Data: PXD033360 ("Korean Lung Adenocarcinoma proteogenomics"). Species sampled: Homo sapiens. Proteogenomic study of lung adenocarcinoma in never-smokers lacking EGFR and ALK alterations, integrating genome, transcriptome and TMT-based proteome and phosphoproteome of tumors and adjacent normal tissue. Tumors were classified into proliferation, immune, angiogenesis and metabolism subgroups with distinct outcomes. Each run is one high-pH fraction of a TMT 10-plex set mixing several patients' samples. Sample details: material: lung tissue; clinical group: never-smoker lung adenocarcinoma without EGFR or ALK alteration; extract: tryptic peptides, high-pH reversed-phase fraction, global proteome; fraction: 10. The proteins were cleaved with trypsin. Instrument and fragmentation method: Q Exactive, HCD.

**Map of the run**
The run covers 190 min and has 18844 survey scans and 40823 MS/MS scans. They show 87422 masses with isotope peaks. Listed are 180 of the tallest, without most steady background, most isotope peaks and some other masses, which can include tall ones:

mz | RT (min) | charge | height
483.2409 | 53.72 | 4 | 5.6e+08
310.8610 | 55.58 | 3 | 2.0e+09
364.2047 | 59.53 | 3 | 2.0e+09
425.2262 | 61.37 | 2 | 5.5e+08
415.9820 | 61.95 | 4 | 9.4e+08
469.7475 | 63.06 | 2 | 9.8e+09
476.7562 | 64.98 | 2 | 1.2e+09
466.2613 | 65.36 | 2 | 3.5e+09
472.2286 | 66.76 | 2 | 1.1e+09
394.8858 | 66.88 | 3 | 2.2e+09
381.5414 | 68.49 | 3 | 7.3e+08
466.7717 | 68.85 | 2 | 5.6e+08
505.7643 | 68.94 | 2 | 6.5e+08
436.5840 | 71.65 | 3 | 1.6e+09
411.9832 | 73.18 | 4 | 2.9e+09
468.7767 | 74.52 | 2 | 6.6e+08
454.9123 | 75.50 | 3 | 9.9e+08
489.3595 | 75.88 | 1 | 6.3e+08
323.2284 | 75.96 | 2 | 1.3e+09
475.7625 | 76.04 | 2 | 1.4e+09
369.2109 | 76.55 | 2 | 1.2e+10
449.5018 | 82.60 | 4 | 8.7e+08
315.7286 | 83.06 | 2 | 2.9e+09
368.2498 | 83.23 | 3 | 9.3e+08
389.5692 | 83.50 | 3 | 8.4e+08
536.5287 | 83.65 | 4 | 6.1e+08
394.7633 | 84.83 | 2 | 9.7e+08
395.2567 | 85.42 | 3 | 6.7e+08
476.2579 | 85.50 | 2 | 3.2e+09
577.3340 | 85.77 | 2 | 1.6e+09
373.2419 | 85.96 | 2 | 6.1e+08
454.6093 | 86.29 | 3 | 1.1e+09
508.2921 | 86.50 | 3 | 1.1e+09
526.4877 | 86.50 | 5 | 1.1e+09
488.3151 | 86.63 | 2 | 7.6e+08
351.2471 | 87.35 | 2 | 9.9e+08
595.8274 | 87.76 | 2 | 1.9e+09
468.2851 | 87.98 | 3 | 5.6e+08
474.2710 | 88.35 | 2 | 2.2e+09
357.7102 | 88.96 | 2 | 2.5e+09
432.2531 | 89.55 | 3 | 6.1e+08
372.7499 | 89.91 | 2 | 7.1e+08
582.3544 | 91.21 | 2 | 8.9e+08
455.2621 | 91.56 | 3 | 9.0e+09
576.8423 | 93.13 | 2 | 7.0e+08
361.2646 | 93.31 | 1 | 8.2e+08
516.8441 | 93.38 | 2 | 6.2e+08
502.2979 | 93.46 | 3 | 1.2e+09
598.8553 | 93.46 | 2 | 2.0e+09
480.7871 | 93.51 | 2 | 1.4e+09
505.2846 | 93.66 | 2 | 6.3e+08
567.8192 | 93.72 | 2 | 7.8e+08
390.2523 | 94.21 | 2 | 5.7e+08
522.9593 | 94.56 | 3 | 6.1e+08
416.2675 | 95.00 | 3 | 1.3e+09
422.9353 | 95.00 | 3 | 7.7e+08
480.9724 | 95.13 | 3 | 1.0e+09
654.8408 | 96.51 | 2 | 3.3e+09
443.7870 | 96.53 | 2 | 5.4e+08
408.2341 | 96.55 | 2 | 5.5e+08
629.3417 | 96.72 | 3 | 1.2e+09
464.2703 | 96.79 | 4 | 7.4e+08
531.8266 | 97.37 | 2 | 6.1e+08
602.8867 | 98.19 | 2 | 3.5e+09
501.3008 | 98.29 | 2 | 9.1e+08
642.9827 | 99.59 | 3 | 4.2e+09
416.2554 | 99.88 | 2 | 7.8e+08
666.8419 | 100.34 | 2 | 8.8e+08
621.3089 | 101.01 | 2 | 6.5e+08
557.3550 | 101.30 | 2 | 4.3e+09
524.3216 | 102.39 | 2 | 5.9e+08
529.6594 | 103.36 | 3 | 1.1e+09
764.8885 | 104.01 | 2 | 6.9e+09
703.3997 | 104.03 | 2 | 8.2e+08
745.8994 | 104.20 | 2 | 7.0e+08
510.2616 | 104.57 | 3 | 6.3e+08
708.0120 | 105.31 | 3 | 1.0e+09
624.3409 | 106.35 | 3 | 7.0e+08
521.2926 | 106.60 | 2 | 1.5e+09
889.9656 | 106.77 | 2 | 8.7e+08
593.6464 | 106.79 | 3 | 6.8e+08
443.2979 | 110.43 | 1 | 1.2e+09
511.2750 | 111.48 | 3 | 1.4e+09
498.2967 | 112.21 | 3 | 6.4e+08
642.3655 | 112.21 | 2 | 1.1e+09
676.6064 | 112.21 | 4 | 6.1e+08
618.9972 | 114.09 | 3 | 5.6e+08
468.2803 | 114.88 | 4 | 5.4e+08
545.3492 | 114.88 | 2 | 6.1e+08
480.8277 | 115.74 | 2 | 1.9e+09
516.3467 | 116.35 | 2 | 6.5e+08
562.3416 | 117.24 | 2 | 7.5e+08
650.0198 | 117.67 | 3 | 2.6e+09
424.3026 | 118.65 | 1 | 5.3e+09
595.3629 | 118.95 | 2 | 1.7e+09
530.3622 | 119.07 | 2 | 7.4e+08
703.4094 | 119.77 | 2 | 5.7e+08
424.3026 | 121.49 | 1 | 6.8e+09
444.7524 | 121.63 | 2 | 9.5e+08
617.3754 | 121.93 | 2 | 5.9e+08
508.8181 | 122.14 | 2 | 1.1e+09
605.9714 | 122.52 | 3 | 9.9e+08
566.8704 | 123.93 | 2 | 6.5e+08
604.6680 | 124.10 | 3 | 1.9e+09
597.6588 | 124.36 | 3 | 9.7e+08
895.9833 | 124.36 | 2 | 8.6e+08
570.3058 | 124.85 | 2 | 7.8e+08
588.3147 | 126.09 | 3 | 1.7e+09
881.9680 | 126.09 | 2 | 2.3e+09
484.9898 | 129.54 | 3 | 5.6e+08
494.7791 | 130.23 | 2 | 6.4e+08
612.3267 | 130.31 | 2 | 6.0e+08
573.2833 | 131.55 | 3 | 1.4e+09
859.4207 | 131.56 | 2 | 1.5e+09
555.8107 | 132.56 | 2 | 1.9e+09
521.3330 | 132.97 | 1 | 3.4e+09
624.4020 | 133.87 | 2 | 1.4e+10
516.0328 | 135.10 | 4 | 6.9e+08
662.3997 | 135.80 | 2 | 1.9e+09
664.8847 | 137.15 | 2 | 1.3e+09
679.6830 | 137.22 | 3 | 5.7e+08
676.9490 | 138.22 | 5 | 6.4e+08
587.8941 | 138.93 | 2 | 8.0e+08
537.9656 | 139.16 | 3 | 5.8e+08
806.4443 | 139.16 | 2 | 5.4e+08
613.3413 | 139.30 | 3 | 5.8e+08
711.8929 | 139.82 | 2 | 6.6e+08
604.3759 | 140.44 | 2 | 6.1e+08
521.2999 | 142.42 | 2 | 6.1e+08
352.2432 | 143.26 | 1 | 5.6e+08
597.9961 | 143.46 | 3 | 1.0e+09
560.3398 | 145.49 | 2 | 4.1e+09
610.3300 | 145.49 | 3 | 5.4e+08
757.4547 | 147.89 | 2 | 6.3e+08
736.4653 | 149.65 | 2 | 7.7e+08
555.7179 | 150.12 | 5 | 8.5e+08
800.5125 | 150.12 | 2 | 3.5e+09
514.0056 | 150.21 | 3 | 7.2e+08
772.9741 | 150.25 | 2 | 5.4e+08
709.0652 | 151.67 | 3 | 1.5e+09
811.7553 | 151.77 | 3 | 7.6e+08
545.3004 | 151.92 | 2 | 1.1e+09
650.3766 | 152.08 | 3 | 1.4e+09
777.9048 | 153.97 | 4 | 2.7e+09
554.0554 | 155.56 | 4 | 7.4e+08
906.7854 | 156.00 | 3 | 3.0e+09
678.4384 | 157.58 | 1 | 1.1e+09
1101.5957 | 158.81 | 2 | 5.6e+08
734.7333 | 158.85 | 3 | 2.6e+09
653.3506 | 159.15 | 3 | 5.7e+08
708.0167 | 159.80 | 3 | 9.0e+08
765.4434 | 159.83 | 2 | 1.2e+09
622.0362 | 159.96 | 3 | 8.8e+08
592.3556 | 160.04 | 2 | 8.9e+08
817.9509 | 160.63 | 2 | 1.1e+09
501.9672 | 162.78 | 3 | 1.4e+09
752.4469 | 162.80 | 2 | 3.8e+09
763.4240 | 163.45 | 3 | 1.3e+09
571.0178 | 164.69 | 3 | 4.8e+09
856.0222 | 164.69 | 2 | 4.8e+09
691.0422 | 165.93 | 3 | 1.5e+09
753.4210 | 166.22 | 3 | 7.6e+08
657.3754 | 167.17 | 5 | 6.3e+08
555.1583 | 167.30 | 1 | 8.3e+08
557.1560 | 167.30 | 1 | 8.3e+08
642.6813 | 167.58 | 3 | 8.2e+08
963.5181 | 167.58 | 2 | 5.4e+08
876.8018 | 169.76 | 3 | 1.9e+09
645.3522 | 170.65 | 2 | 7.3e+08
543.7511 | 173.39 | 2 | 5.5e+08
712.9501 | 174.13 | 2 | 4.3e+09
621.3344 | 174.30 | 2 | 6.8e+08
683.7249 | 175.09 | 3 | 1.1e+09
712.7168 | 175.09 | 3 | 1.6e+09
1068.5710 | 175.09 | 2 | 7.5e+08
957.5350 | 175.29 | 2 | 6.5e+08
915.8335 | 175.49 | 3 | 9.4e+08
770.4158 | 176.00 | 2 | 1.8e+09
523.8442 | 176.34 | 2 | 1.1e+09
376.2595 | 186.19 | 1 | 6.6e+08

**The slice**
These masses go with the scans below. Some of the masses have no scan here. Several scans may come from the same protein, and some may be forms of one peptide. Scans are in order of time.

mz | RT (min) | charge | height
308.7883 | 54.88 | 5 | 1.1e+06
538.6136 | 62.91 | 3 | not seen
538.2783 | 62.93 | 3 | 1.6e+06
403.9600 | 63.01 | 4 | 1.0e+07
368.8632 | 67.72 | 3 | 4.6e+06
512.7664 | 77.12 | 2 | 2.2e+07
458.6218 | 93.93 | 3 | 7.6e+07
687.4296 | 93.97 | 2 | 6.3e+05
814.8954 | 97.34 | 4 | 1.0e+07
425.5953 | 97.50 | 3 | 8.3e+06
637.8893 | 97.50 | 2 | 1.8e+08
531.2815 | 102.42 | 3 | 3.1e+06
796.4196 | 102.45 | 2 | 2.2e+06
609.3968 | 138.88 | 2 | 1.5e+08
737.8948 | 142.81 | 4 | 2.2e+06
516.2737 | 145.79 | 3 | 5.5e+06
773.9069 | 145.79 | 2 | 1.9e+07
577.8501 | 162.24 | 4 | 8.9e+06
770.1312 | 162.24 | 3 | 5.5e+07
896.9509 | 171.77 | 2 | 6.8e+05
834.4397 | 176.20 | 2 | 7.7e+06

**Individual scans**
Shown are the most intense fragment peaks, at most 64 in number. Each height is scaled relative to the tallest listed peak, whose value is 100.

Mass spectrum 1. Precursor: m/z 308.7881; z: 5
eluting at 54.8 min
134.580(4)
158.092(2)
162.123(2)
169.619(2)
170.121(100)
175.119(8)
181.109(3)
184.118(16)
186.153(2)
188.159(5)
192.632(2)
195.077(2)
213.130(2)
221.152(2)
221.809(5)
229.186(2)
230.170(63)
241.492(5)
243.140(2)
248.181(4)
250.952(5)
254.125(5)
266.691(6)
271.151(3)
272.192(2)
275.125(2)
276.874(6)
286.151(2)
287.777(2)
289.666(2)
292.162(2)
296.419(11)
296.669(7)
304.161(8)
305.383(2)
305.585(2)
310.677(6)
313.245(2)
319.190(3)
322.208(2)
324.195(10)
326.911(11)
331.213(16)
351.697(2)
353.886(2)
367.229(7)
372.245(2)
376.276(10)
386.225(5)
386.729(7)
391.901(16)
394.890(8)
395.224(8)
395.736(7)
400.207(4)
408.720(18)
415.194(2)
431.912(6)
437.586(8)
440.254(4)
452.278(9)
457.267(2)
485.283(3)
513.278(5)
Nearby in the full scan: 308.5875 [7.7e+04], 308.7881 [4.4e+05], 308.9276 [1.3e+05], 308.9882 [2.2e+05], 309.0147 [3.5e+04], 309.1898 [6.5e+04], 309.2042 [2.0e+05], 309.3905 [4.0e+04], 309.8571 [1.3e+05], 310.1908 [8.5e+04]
Putative peptide: [+229.1629]-HNRLEERK[+229.1629] - firm
From: Eukaryotic translation initiation factor 3 subunit A (EIF3A, Q14152)
Fragment ions:
* 184.118 = b1++
* 213.130 = b3+++
* 230.170 = whole tag
* 266.691 = y2++
* 305.383 = prec-NH3^5
* 305.585 = prec-NH3^5 iso1
* 310.677 = b3-NH3++
* 319.190 = b3++
* 322.208 = y3-H2O++
* 331.213 = y3++
* 353.886 = y6+++
* 367.229 = b1
* 376.276 = y1
* 386.729 = y4-H2O++
* 391.901 = y7+++
* 395.736 = y4++
* 415.194 = int EER
* 440.254 = b5++
* 452.278 = y5++
* 513.278 = int NRLE

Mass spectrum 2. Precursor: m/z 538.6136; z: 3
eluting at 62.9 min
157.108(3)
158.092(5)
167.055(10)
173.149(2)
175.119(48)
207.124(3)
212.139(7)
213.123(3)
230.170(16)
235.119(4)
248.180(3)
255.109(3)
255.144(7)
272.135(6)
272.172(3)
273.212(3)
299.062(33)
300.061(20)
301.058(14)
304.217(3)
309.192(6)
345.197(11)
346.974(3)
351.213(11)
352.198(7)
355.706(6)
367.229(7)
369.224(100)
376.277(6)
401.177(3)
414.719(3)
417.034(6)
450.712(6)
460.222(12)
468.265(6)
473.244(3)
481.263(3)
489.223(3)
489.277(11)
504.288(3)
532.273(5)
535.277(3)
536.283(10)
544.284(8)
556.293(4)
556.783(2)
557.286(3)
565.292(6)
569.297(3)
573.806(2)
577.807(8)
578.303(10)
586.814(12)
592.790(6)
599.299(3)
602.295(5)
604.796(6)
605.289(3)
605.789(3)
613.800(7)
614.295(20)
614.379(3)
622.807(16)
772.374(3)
Putative peptide: [+229.1629]-DDRVEERDPPR via the M+1 peak - firm
From: Eukaryotic translation initiation factor 3 subunit A (EIF3A, Q14152)
Fragment ions:
* 157.108 = y1-H2O
* 158.092 = y1-NH3
* 175.119 = y1
* 230.170 = whole tag
* 255.144 = y2-NH3
* 272.135 = int DR
* 272.172 = y2
* 345.197 = b1
* 351.213 = y3-H2O
* 352.198 = y3-NH3
* 369.224 = y3
* 401.177 = int ERD
* 460.222 = b2
* 532.273 = prec-H2O+++
* 556.293 = b7-H2O++
* 556.783 = b7-NH3++
* 557.286 = b7-NH3++ iso1
* 565.292 = b7++
* 599.299 = b3-NH3
* 613.800 = b8-H2O++
* 614.295 = b8-NH3++
* 622.807 = b8++

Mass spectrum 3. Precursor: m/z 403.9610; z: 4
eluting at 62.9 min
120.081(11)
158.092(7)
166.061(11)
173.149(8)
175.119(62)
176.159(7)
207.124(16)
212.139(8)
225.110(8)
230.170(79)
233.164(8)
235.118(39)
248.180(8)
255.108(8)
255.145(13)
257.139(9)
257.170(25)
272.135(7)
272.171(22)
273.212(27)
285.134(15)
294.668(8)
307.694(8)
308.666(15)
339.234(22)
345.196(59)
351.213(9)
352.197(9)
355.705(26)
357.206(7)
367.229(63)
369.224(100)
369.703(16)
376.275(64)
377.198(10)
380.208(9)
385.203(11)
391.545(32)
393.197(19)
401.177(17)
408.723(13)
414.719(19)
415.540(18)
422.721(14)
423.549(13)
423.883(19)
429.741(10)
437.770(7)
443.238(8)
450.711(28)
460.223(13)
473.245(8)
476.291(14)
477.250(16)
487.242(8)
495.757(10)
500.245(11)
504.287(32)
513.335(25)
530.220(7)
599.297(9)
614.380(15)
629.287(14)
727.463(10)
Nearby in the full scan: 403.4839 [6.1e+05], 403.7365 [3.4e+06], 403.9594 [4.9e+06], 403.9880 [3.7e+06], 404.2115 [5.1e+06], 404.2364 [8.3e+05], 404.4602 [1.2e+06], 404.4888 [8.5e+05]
Putative peptide: [+229.1629]-DDRVEERDPPR - firm
From: Eukaryotic translation initiation factor 3 subunit A (EIF3A, Q14152)
Fragment ions:
* 158.092 = y1-NH3
* 175.119 = y1
* 230.170 = whole tag
* 255.145 = y2-NH3
* 257.139 = y6+++
* 272.171 = y2
* 308.666 = b3++
* 345.196 = b1
* 351.213 = y3-H2O
* 352.197 = y3-NH3
* 369.224 = y3
* 377.198 = b7+++
* 385.203 = y6++
* 401.177 = int ERD
* 415.540 = b8+++
* 422.721 = b5++
* 423.549 = y10+++
* 423.883 = y10+++ iso1
* 460.223 = b2
* 487.242 = b6++
* 500.245 = int DRVE
* 530.220 = int EERD
* 599.297 = b3-NH3

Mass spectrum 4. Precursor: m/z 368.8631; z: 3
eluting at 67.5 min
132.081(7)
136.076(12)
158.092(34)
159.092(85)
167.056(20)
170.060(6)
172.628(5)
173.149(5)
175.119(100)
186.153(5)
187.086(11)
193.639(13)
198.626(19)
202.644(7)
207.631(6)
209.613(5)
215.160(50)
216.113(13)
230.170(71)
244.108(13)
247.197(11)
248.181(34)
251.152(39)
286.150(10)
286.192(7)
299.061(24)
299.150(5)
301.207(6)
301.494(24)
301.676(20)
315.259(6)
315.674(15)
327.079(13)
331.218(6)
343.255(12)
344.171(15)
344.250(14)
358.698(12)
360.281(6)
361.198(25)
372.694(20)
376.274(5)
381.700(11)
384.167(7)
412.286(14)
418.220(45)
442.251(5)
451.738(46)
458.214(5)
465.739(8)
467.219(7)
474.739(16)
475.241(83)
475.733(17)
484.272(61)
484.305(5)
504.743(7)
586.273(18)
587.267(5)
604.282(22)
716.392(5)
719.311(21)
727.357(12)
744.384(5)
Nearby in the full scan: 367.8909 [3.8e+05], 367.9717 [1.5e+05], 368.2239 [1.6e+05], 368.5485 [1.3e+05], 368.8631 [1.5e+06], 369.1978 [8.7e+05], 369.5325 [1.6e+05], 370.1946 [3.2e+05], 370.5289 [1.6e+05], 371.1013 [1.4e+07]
Putative peptide: [+229.1629]-RDEGGWR - firm
From: Eukaryotic translation initiation factor 3 subunit A (EIF3A, Q14152)
Fragment ions:
* 158.092 = y1-NH3
* 159.092 = imm(W)
* 175.119 = y1
* 193.639 = b1++
* 209.613 = y3++
* 216.113 = int GW-CO
* 230.170 = whole tag
* 244.108 = int GW
* 251.152 = b2++
* 315.674 = b3++
* 344.171 = y2-NH3
* 361.198 = y2
* 372.694 = b5++
* 418.220 = y3
* 458.214 = y4-NH3
* 465.739 = b6++
* 475.241 = y4
* 484.272 = b2-NH3
* 586.273 = y5-H2O
* 604.282 = y5
* 716.392 = a5
* 719.311 = y6
* 727.357 = b5-NH3
* 744.384 = b5

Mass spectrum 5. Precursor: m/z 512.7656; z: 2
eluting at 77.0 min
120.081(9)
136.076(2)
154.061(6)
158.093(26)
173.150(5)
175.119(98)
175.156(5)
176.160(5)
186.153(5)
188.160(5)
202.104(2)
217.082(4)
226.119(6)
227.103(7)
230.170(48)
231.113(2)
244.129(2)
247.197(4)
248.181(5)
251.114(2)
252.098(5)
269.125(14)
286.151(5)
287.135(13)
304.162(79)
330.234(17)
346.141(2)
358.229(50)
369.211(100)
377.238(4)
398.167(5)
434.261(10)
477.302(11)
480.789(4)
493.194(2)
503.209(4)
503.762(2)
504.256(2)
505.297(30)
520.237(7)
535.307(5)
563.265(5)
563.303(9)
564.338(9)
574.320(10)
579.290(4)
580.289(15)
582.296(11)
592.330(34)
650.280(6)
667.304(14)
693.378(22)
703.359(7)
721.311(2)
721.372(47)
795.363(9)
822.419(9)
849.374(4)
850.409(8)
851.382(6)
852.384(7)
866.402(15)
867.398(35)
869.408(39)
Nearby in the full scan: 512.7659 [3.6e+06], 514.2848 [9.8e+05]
Putative peptide: [+229.1629]-AGFSEER - fair or [+229.1629]-AGFESER - speculative
These differ by one swap of neighbours.
Fragment ions for the leading candidate:
* 120.081 = imm(F)
* 158.093 = y1-NH3
* 175.119 = y1
* 217.082 = int SE
* 230.170 = whole tag
* 286.151 = y2-H2O
* 287.135 = y2-NH3
* 304.162 = y2
* 330.234 = a2
* 358.229 = b2
* 477.302 = a3
* 493.194 = int FSEE
* 503.209 = y4-NH3
* 503.762 = prec-H2O++
* 504.256 = prec-NH3++
* 505.297 = b3
* 520.237 = y4
* 564.338 = a4
* 574.320 = b4-H2O
* 592.330 = b4
* 650.280 = y5-NH3
* 667.304 = y5
* 693.378 = a5
* 703.359 = b5-H2O
* 721.372 = b5
* 822.419 = a6
* 850.409 = b6

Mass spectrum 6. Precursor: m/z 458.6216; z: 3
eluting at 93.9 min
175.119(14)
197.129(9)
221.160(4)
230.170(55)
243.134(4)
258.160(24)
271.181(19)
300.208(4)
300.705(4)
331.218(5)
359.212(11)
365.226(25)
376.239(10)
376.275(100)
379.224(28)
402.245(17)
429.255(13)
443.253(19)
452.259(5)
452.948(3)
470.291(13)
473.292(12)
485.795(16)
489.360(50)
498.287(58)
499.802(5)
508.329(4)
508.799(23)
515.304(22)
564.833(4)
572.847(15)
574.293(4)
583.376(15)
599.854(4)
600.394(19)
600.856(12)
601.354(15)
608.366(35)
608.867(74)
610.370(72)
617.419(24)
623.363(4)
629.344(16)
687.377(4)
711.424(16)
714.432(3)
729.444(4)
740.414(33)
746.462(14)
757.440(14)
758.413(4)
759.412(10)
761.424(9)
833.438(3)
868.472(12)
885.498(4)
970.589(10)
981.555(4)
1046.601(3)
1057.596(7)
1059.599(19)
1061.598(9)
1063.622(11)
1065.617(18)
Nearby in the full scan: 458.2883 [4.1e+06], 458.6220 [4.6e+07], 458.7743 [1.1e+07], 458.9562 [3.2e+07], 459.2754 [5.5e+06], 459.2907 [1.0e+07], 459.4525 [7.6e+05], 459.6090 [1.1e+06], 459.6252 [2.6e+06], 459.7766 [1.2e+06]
Putative peptide: [+229.1629]-ERLEQIK[+229.1629] - firm
From: Eukaryotic translation initiation factor 3 subunit A (EIF3A, Q14152)
Fragment ions:
* 230.170 = whole tag
* 243.134 = int LE
* 258.160 = b2++
* 331.218 = a1
* 359.212 = b1
* 376.275 = y1
* 379.224 = b4++
* 443.253 = b5++
* 452.948 = prec-NH3+++
* 489.360 = y2
* 498.287 = b2-NH3
* 508.329 = y6++
* 617.419 = y3
* 729.444 = a4
* 740.414 = b4-NH3
* 746.462 = y4
* 757.440 = b4
* 868.472 = b5-NH3
* 885.498 = b5
* 981.555 = b6-NH3

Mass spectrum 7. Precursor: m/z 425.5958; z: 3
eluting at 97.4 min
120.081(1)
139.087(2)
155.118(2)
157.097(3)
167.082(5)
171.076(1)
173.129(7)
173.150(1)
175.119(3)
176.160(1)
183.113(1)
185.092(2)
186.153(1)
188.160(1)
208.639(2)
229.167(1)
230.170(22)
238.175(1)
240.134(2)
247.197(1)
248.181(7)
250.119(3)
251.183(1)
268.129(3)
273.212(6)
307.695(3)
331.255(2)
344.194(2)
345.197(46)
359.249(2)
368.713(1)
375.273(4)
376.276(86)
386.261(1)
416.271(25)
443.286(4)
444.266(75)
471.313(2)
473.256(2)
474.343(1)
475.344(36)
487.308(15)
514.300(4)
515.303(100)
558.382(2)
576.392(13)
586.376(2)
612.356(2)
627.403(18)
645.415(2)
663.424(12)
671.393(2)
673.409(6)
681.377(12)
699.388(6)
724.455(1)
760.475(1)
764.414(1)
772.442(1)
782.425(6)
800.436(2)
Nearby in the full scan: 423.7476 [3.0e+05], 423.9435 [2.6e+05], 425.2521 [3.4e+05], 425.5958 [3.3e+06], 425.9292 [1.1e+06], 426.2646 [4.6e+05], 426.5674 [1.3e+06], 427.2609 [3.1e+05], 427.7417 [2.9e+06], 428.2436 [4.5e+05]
Putative peptide: [+229.1629]-DVAPSTVK[+229.1629] - firm
From: Microtubule-associated protein 4 (MAP4, P27816)
Fragment ions:
* 157.097 = int PS-CO
* 167.082 = int PS-H2O
* 185.092 = int PS
* 230.170 = whole tag
* 238.175 = y2++
* 345.197 = b1
* 359.249 = y1-NH3
* 376.276 = y1
* 416.271 = a2
* 444.266 = b2
* 475.344 = y2
* 487.308 = a3
* 515.303 = b3
* 558.382 = y3-H2O
* 576.392 = y3
* 612.356 = b4
* 645.415 = y4-H2O
* 663.424 = y4
* 671.393 = a5
* 681.377 = b5-H2O
* 699.388 = b5
* 760.475 = y5
* 772.442 = a6
* 782.425 = b6-H2O
* 800.436 = b6

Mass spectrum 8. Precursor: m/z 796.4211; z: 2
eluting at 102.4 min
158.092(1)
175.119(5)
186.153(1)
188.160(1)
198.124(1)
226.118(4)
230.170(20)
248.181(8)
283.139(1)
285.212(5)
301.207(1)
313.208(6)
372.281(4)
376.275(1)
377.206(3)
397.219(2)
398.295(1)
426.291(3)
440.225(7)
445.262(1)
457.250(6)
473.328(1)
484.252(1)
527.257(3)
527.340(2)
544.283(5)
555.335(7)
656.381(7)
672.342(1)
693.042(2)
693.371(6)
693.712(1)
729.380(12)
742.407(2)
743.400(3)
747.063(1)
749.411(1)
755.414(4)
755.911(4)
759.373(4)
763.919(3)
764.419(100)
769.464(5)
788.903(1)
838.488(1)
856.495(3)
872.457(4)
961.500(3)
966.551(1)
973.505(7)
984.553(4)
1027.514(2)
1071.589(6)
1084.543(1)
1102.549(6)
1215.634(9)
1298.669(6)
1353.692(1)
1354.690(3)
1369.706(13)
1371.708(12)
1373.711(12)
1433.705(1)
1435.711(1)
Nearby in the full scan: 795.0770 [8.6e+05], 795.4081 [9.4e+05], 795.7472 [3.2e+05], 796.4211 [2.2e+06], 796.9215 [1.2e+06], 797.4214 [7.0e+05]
Putative peptide: [+229.1629]-M[+15.9949]LETLSQSPQGR - firm
From: Poly(rC)-binding protein 1 (PCBP1, Q15365)
Fragment ions:
* 158.092 = y1-NH3
* 175.119 = y1
* 230.170 = whole tag
* 377.206 = b1
* 426.291 = b2-CH4SO
* 440.225 = y4-NH3
* 457.250 = y4
* 527.257 = y5-NH3
* 544.283 = y5
* 555.335 = b3-CH4SO
* 656.381 = b4-CH4SO
* 672.342 = y6
* 759.373 = y7
* 764.419 = prec-CH4SO++
* 769.464 = b5-CH4SO
* 856.495 = b6-CH4SO
* 872.457 = y8
* 973.505 = y9
* 984.553 = b7-CH4SO
* 1071.589 = b8-CH4SO
* 1084.543 = y10-H2O
* 1102.549 = y10
* 1215.634 = y11

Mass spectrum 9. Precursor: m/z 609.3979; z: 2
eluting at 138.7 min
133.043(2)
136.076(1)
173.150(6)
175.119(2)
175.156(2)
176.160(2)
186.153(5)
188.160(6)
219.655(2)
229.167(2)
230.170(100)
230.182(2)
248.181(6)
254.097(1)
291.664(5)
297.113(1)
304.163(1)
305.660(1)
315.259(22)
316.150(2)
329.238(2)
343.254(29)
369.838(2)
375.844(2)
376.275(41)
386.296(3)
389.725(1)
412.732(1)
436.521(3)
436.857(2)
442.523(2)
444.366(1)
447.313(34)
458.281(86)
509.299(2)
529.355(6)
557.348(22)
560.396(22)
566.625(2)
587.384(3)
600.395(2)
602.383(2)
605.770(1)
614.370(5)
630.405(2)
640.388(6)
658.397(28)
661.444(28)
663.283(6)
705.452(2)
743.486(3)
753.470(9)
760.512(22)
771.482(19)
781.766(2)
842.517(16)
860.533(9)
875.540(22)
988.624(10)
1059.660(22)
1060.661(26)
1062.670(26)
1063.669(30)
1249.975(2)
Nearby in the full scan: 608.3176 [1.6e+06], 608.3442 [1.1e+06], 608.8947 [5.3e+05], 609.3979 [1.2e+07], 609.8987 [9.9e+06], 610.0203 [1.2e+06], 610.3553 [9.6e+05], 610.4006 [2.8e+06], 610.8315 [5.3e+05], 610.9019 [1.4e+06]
Putative peptide: [+229.1629]-LDVTLAK[+229.1629] - firm
From: Microtubule-associated protein 4 (MAP4, P27816)
Fragment ions:
* 230.170 = whole tag
* 315.259 = a1
* 316.150 = int DVT
* 343.254 = b1
* 376.275 = y1
* 447.313 = y2
* 458.281 = b2
* 529.355 = a3
* 557.348 = b3
* 560.396 = y3
* 600.395 = prec-H2O++
* 630.405 = a4
* 640.388 = b4-H2O
* 658.397 = b4
* 661.444 = y4
* 743.486 = y5-NH3
* 753.470 = b5-H2O
* 760.512 = y5
* 771.482 = b5
* 842.517 = b6
* 875.540 = y6

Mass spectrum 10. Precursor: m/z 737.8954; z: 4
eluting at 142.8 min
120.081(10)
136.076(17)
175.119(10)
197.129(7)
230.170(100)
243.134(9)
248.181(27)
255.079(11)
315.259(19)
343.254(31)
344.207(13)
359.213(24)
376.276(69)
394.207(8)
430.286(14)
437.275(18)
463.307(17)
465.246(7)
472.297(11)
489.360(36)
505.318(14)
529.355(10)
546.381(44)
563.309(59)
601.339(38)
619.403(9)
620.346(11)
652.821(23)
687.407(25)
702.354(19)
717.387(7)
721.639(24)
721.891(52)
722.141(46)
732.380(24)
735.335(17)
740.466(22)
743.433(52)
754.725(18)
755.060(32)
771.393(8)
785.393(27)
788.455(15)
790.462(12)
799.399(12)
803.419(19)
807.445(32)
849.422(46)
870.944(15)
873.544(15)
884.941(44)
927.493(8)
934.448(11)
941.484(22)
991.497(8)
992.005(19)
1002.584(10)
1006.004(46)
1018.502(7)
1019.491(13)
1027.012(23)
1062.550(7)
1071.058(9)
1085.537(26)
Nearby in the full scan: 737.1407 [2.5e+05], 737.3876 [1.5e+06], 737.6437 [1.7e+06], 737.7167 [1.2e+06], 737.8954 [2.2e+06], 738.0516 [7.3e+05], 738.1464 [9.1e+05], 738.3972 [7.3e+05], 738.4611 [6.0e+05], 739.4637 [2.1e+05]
Putative peptide: [+229.1629]-EIEMASEERPPAQALEIM[+15.9949]MGLK[+229.1629] via the M+1 peak - tentative or [+229.1629]-EIEMASEERPPAQALEIMM[+15.9949]GLK[+229.1629] via the M+1 peak - speculative
Localization is not certain.
From: Microtubule-associated protein 4 (MAP4, P27816)
Fragment ions for the leading candidate:
* 230.170 = whole tag
* 359.213 = b1
* 376.276 = y1
* 394.207 = int PPAQ
* 465.246 = int PPAQA
* 472.297 = b2
* 489.360 = y2
* 529.355 = y3-NH3
* 546.381 = y3
* 601.339 = b3
* 652.821 = b9++
* 721.639 = prec-CH4SO++++
* 721.891 = prec-CH4SO++++ iso1
* 722.141 = prec-CH4SO++++ iso2
* 732.380 = b4
* 785.393 = b12++
* 803.419 = b5
* 849.422 = b13++
* 873.544 = y6-CH4SO
* 884.941 = b14++
* 941.484 = b15++
* 991.497 = a7
* 1002.584 = y7-CH4SO
* 1006.004 = b16++
* 1019.491 = b7
* 1062.550 = b17++

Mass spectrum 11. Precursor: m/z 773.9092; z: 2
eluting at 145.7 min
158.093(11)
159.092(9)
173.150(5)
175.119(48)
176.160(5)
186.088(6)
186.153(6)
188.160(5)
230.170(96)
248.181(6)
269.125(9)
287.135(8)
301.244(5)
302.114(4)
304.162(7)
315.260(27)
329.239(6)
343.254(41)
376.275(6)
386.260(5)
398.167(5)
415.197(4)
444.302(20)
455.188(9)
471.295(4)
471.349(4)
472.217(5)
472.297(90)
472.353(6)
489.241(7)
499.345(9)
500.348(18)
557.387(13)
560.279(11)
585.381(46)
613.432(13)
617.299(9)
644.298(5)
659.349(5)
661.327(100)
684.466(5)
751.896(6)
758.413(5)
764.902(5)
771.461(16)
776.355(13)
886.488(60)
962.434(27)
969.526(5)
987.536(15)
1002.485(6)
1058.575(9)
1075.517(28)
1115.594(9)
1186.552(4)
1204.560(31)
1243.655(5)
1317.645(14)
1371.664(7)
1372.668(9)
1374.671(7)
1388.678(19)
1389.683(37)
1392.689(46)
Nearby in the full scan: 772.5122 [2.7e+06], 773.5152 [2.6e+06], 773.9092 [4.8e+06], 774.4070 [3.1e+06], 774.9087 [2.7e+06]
Putative peptide: [+229.1629]-LQ[+0.9840]IWDTAGQER - tentative or [+229.1629]-LQ[+0.9840]LWDTAGQER - tentative or [+229.1629]-IQ[+0.9840]LWDTAGQER - speculative or [+229.1629]-IQ[+0.9840]IWDTAGQER - speculative
Mass alone cannot separate the I and L versions.
From: Ras-related protein Rab-1A (RAB1A, P62820) (or a close relative)
Fragment ions for the leading candidate:
* 158.093 = y1-NH3
* 159.092 = imm(W)
* 175.119 = y1
* 186.088 = int GQ
* 230.170 = whole tag
* 287.135 = y2-NH3
* 302.114 = int WD
* 304.162 = y2
* 315.260 = a1
* 343.254 = b1
* 415.197 = y3-NH3
* 444.302 = a2
* 472.217 = y4-NH3
* 472.297 = b2
* 489.241 = y4
* 557.387 = a3
* 560.279 = y5
* 585.381 = b3
* 644.298 = y6-NH3
* 661.327 = y6
* 764.902 = prec-H2O++
* 771.461 = b4
* 776.355 = y7
* 886.488 = b5
* 962.434 = y8
* 969.526 = b6-H2O
* 987.536 = b6
* 1058.575 = b7
* 1075.517 = y9
* 1115.594 = b8
* 1186.552 = y10-H2O
* 1204.560 = y10
* 1243.655 = b9

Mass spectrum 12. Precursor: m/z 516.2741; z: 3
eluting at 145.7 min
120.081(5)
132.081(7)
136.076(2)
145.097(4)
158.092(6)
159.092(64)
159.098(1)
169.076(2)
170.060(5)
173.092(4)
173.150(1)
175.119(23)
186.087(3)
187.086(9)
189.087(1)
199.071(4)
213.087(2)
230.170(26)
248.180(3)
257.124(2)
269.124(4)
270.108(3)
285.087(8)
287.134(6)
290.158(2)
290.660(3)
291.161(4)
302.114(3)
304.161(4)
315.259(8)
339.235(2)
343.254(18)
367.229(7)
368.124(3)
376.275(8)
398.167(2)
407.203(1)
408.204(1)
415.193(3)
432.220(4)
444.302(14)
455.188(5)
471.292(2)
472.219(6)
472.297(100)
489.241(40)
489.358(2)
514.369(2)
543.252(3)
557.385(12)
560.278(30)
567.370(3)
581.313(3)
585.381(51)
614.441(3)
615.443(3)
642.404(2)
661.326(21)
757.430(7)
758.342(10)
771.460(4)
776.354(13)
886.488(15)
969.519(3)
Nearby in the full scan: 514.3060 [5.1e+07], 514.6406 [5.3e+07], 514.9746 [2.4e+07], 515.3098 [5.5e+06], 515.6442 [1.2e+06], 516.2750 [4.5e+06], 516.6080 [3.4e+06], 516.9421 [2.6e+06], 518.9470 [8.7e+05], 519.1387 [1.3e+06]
Putative peptide: [+229.1629]-LQ[+0.9840]IWDTAGQER - tentative or [+229.1629]-LQ[+0.9840]LWDTAGQER - tentative or [+229.1629]-IQ[+0.9840]LWDTAGQER - speculative or [+229.1629]-IQ[+0.9840]IWDTAGQER - speculative
Mass alone cannot separate the I and L versions.
From: Ras-related protein Rab-1A (RAB1A, P62820) (or a close relative)
Fragment ions for the leading candidate:
* 145.097 = int TA-CO
* 158.092 = y1-NH3
* 159.092 = imm(W)
* 173.092 = int TA
* 175.119 = y1
* 186.087 = int GQ
* 230.170 = whole tag
* 257.124 = int AGQ
* 287.134 = y2-NH3
* 302.114 = int WD
* 304.161 = y2
* 315.259 = a1
* 343.254 = b1
* 415.193 = y3-NH3
* 432.220 = y3
* 444.302 = a2
* 472.219 = y4-NH3
* 472.297 = b2
* 489.241 = y4
* 543.252 = y5-NH3
* 557.385 = a3
* 560.278 = y5
* 567.370 = b3-H2O
* 585.381 = b3
* 661.326 = y6
* 758.342 = y7-H2O
* 771.460 = b4
* 776.354 = y7
* 886.488 = b5
* 969.519 = b6-H2O

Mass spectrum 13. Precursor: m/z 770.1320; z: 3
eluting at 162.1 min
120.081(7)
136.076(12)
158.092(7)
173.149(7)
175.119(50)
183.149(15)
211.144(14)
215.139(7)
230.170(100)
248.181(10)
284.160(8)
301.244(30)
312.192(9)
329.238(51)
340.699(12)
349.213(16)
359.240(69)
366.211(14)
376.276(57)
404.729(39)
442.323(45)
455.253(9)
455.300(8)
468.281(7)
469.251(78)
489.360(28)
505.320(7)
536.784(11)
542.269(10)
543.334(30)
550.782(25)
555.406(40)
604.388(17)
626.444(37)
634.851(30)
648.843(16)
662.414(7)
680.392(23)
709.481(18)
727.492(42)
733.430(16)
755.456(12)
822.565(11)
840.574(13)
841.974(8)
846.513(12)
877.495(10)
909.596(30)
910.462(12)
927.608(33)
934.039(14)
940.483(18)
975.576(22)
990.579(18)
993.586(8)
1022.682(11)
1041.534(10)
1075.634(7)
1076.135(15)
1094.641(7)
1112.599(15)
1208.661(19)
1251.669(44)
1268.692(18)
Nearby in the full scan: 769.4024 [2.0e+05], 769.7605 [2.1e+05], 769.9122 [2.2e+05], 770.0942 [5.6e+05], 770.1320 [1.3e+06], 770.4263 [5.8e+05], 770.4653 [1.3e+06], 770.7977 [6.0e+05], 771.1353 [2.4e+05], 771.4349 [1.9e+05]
Putative peptide: [+229.1629]-VLLATLSIPITPERTDIAR - firm
From: Eukaryotic translation initiation factor 3 subunit A (EIF3A, Q14152)
Fragment ions:
* 158.092 = y1-NH3
* 175.119 = y1
* 183.149 = int IP-CO
* 211.144 = int IP
* 215.139 = int TL
* 230.170 = whole tag
* 301.244 = a1
* 312.192 = int PIT
* 329.238 = b1
* 359.240 = y3
* 366.211 = y6++
* 442.323 = b2
* 555.406 = b3
* 626.444 = b4
* 634.851 = y11++
* 709.481 = b5-H2O
* 727.492 = b5
* 822.565 = b6-H2O
* 840.574 = b6
* 841.974 = y15++
* 877.495 = y16++
* 909.596 = b7-H2O
* 927.608 = b7
* 934.039 = y17++
* 940.483 = y8-NH3
* 975.576 = b16++
* 990.579 = y18++
* 1022.682 = b8-H2O
* 1041.534 = y9-NH3
* 1251.669 = y11-NH3
* 1268.692 = y11

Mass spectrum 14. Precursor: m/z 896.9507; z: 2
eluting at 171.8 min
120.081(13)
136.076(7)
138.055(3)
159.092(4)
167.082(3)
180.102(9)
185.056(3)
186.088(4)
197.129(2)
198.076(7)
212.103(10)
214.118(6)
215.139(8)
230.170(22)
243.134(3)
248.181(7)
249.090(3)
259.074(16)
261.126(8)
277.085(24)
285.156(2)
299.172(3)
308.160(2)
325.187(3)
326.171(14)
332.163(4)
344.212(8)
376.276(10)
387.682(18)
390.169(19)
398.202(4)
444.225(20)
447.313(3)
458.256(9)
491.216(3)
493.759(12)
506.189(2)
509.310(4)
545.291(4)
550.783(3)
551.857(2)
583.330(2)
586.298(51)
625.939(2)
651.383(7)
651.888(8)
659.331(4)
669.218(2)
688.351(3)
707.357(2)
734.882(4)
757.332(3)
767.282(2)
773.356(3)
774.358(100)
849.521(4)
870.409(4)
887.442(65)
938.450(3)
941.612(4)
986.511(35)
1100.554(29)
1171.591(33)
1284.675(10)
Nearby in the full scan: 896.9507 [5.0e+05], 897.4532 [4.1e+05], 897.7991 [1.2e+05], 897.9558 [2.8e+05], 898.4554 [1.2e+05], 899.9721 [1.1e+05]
Putative peptide: [+229.1629]-NNSNDIVNAIM[+15.9949]ELT - firm
From: Nascent polypeptide-associated complex subunit alpha, muscle-specific form (NACA, E9PAV3) (or a close relative)
Fragment ions:
* 186.088 = int NA
* 214.118 = int VN
* 215.139 = y2-H2O
* 230.170 = whole tag
* 243.134 = int EL
* 249.090 = int M[+15.9949]E-CO
* 259.074 = int M[+15.9949]E-H2O
* 261.126 = int IM[+15.9949]
* 277.085 = int M[+15.9949]E
* 285.156 = int VNA
* 299.172 = int NAI
* 332.163 = int AIM[+15.9949]
* 344.212 = b1
* 390.169 = int IM[+15.9949]E
* 458.256 = b2
* 491.216 = y4-H2O
* 545.291 = b3
* 659.331 = b4
* 757.332 = b5-NH3
* 774.358 = b5
* 870.409 = b6-NH3
* 887.442 = b6
* 986.511 = b7
* 1100.554 = b8
* 1171.591 = b9
* 1284.675 = b10

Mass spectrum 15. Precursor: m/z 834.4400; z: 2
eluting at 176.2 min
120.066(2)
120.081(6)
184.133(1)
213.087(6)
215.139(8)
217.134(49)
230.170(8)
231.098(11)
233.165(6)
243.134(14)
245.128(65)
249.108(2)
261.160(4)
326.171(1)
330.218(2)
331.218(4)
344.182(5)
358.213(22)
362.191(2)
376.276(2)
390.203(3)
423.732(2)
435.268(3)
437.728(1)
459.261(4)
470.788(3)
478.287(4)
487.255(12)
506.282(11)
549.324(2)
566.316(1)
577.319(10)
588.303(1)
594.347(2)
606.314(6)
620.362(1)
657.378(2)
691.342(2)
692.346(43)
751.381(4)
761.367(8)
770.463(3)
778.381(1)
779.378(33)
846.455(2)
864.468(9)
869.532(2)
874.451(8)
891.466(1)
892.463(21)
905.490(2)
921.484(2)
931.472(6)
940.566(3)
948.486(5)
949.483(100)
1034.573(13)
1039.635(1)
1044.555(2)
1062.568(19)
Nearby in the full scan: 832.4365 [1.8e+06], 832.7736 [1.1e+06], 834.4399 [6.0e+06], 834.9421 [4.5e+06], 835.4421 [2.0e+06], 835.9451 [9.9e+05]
Putative peptide: [+229.1629]-EFADSLGIPFLET - firm
From: Ras-related protein Rab-1A (RAB1A, P62820) (or a close relative)
Fragment ions:
* 120.066 = y1
* 120.081 = imm(F)
* 215.139 = int LE-CO
* 217.134 = int PF-CO
* 230.170 = whole tag
* 231.098 = y2-H2O
* 233.165 = int FL-CO
* 243.134 = int LE
* 245.128 = int PF
* 249.108 = y2
* 261.160 = int FL
* 331.218 = a1
* 344.182 = y3-H2O
* 358.213 = int IPF
* 362.191 = y3
* 390.203 = int FLE
* 478.287 = a2
* 487.255 = int PFLE
* 506.282 = b2
* 549.324 = a3
* 577.319 = b3
* 588.303 = y5-H2O
* 606.314 = y5
* 692.346 = b4
* 751.381 = a5
* 761.367 = b5-H2O
* 779.378 = b5
* 864.468 = a6
* 874.451 = b6-H2O
* 892.463 = b6
* 921.484 = a7
* 931.472 = b7-H2O
* 949.483 = b7
* 1034.573 = a8
* 1044.555 = b8-H2O
* 1062.568 = b8

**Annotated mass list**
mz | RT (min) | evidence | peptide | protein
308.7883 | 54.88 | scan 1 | [+229.1629]-HNRLEERK[+229.1629] | EIF3A
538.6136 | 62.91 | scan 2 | [+229.1629]-DDRVEERDPPR via the M+1 peak | EIF3A
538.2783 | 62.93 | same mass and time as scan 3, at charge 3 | [+229.1629]-DDRVEERDPPR | EIF3A
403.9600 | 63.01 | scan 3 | [+229.1629]-DDRVEERDPPR | EIF3A
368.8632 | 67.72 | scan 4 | [+229.1629]-RDEGGWR | EIF3A
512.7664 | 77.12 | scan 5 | [+229.1629]-AGFSEER (uncertain) | -
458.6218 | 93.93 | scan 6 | [+229.1629]-ERLEQIK[+229.1629] | EIF3A
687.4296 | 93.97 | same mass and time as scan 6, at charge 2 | [+229.1629]-ERLEQIK[+229.1629] | EIF3A
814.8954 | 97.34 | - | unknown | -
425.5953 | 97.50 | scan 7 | [+229.1629]-DVAPSTVK[+229.1629] | MAP4
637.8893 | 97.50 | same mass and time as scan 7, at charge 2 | [+229.1629]-DVAPSTVK[+229.1629] | MAP4
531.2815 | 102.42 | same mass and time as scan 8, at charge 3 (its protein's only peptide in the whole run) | [+229.1629]-M[+15.9949]LETLSQSPQGR | PCBP1 (rests on one peptide)
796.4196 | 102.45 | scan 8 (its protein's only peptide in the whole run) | [+229.1629]-M[+15.9949]LETLSQSPQGR | PCBP1 (rests on one peptide)
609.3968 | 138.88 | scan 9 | [+229.1629]-LDVTLAK[+229.1629] | MAP4
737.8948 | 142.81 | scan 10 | [+229.1629]-EIEMASEERPPAQALEIM[+15.9949]MGLK[+229.1629] via the M+1 peak (site uncertain) | MAP4
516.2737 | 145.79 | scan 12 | [+229.1629]-LQ[+0.9840]IWDTAGQER (I or L uncertain) | RAB1A (or a close relative)
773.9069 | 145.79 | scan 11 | [+229.1629]-LQ[+0.9840]IWDTAGQER (I or L uncertain) | RAB1A (or a close relative)
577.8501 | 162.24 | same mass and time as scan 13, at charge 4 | [+229.1629]-VLLATLSIPITPERTDIAR | EIF3A
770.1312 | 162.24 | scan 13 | [+229.1629]-VLLATLSIPITPERTDIAR | EIF3A
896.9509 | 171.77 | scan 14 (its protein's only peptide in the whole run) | [+229.1629]-NNSNDIVNAIM[+15.9949]ELT | NACA (or a close relative) (rests on one peptide)
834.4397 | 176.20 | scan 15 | [+229.1629]-EFADSLGIPFLET | RAB1A (or a close relative)

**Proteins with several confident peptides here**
- Scans 1, 2, 3, 4, 6 and 13: 5 peptides of Eukaryotic translation initiation factor 3 subunit A (EIF3A, Q14152). These scans cover residues 322-340, 638-644, 788-795, 1243-1249 and 1318-1328 of its 1382 residues.
- Scans 7, 9 and 10: 3 peptides of Microtubule-associated protein 4 (MAP4, P27816). These scans cover residues 225-246, 284-290 and 491-498 of its 1152 residues.
- Scans 11, 12 and 15: 2 peptides of Ras-related protein Rab-1A (RAB1A, P62820). These scans cover residues 62-72 and 141-153 of its 205 residues. Each could also come from a close relative.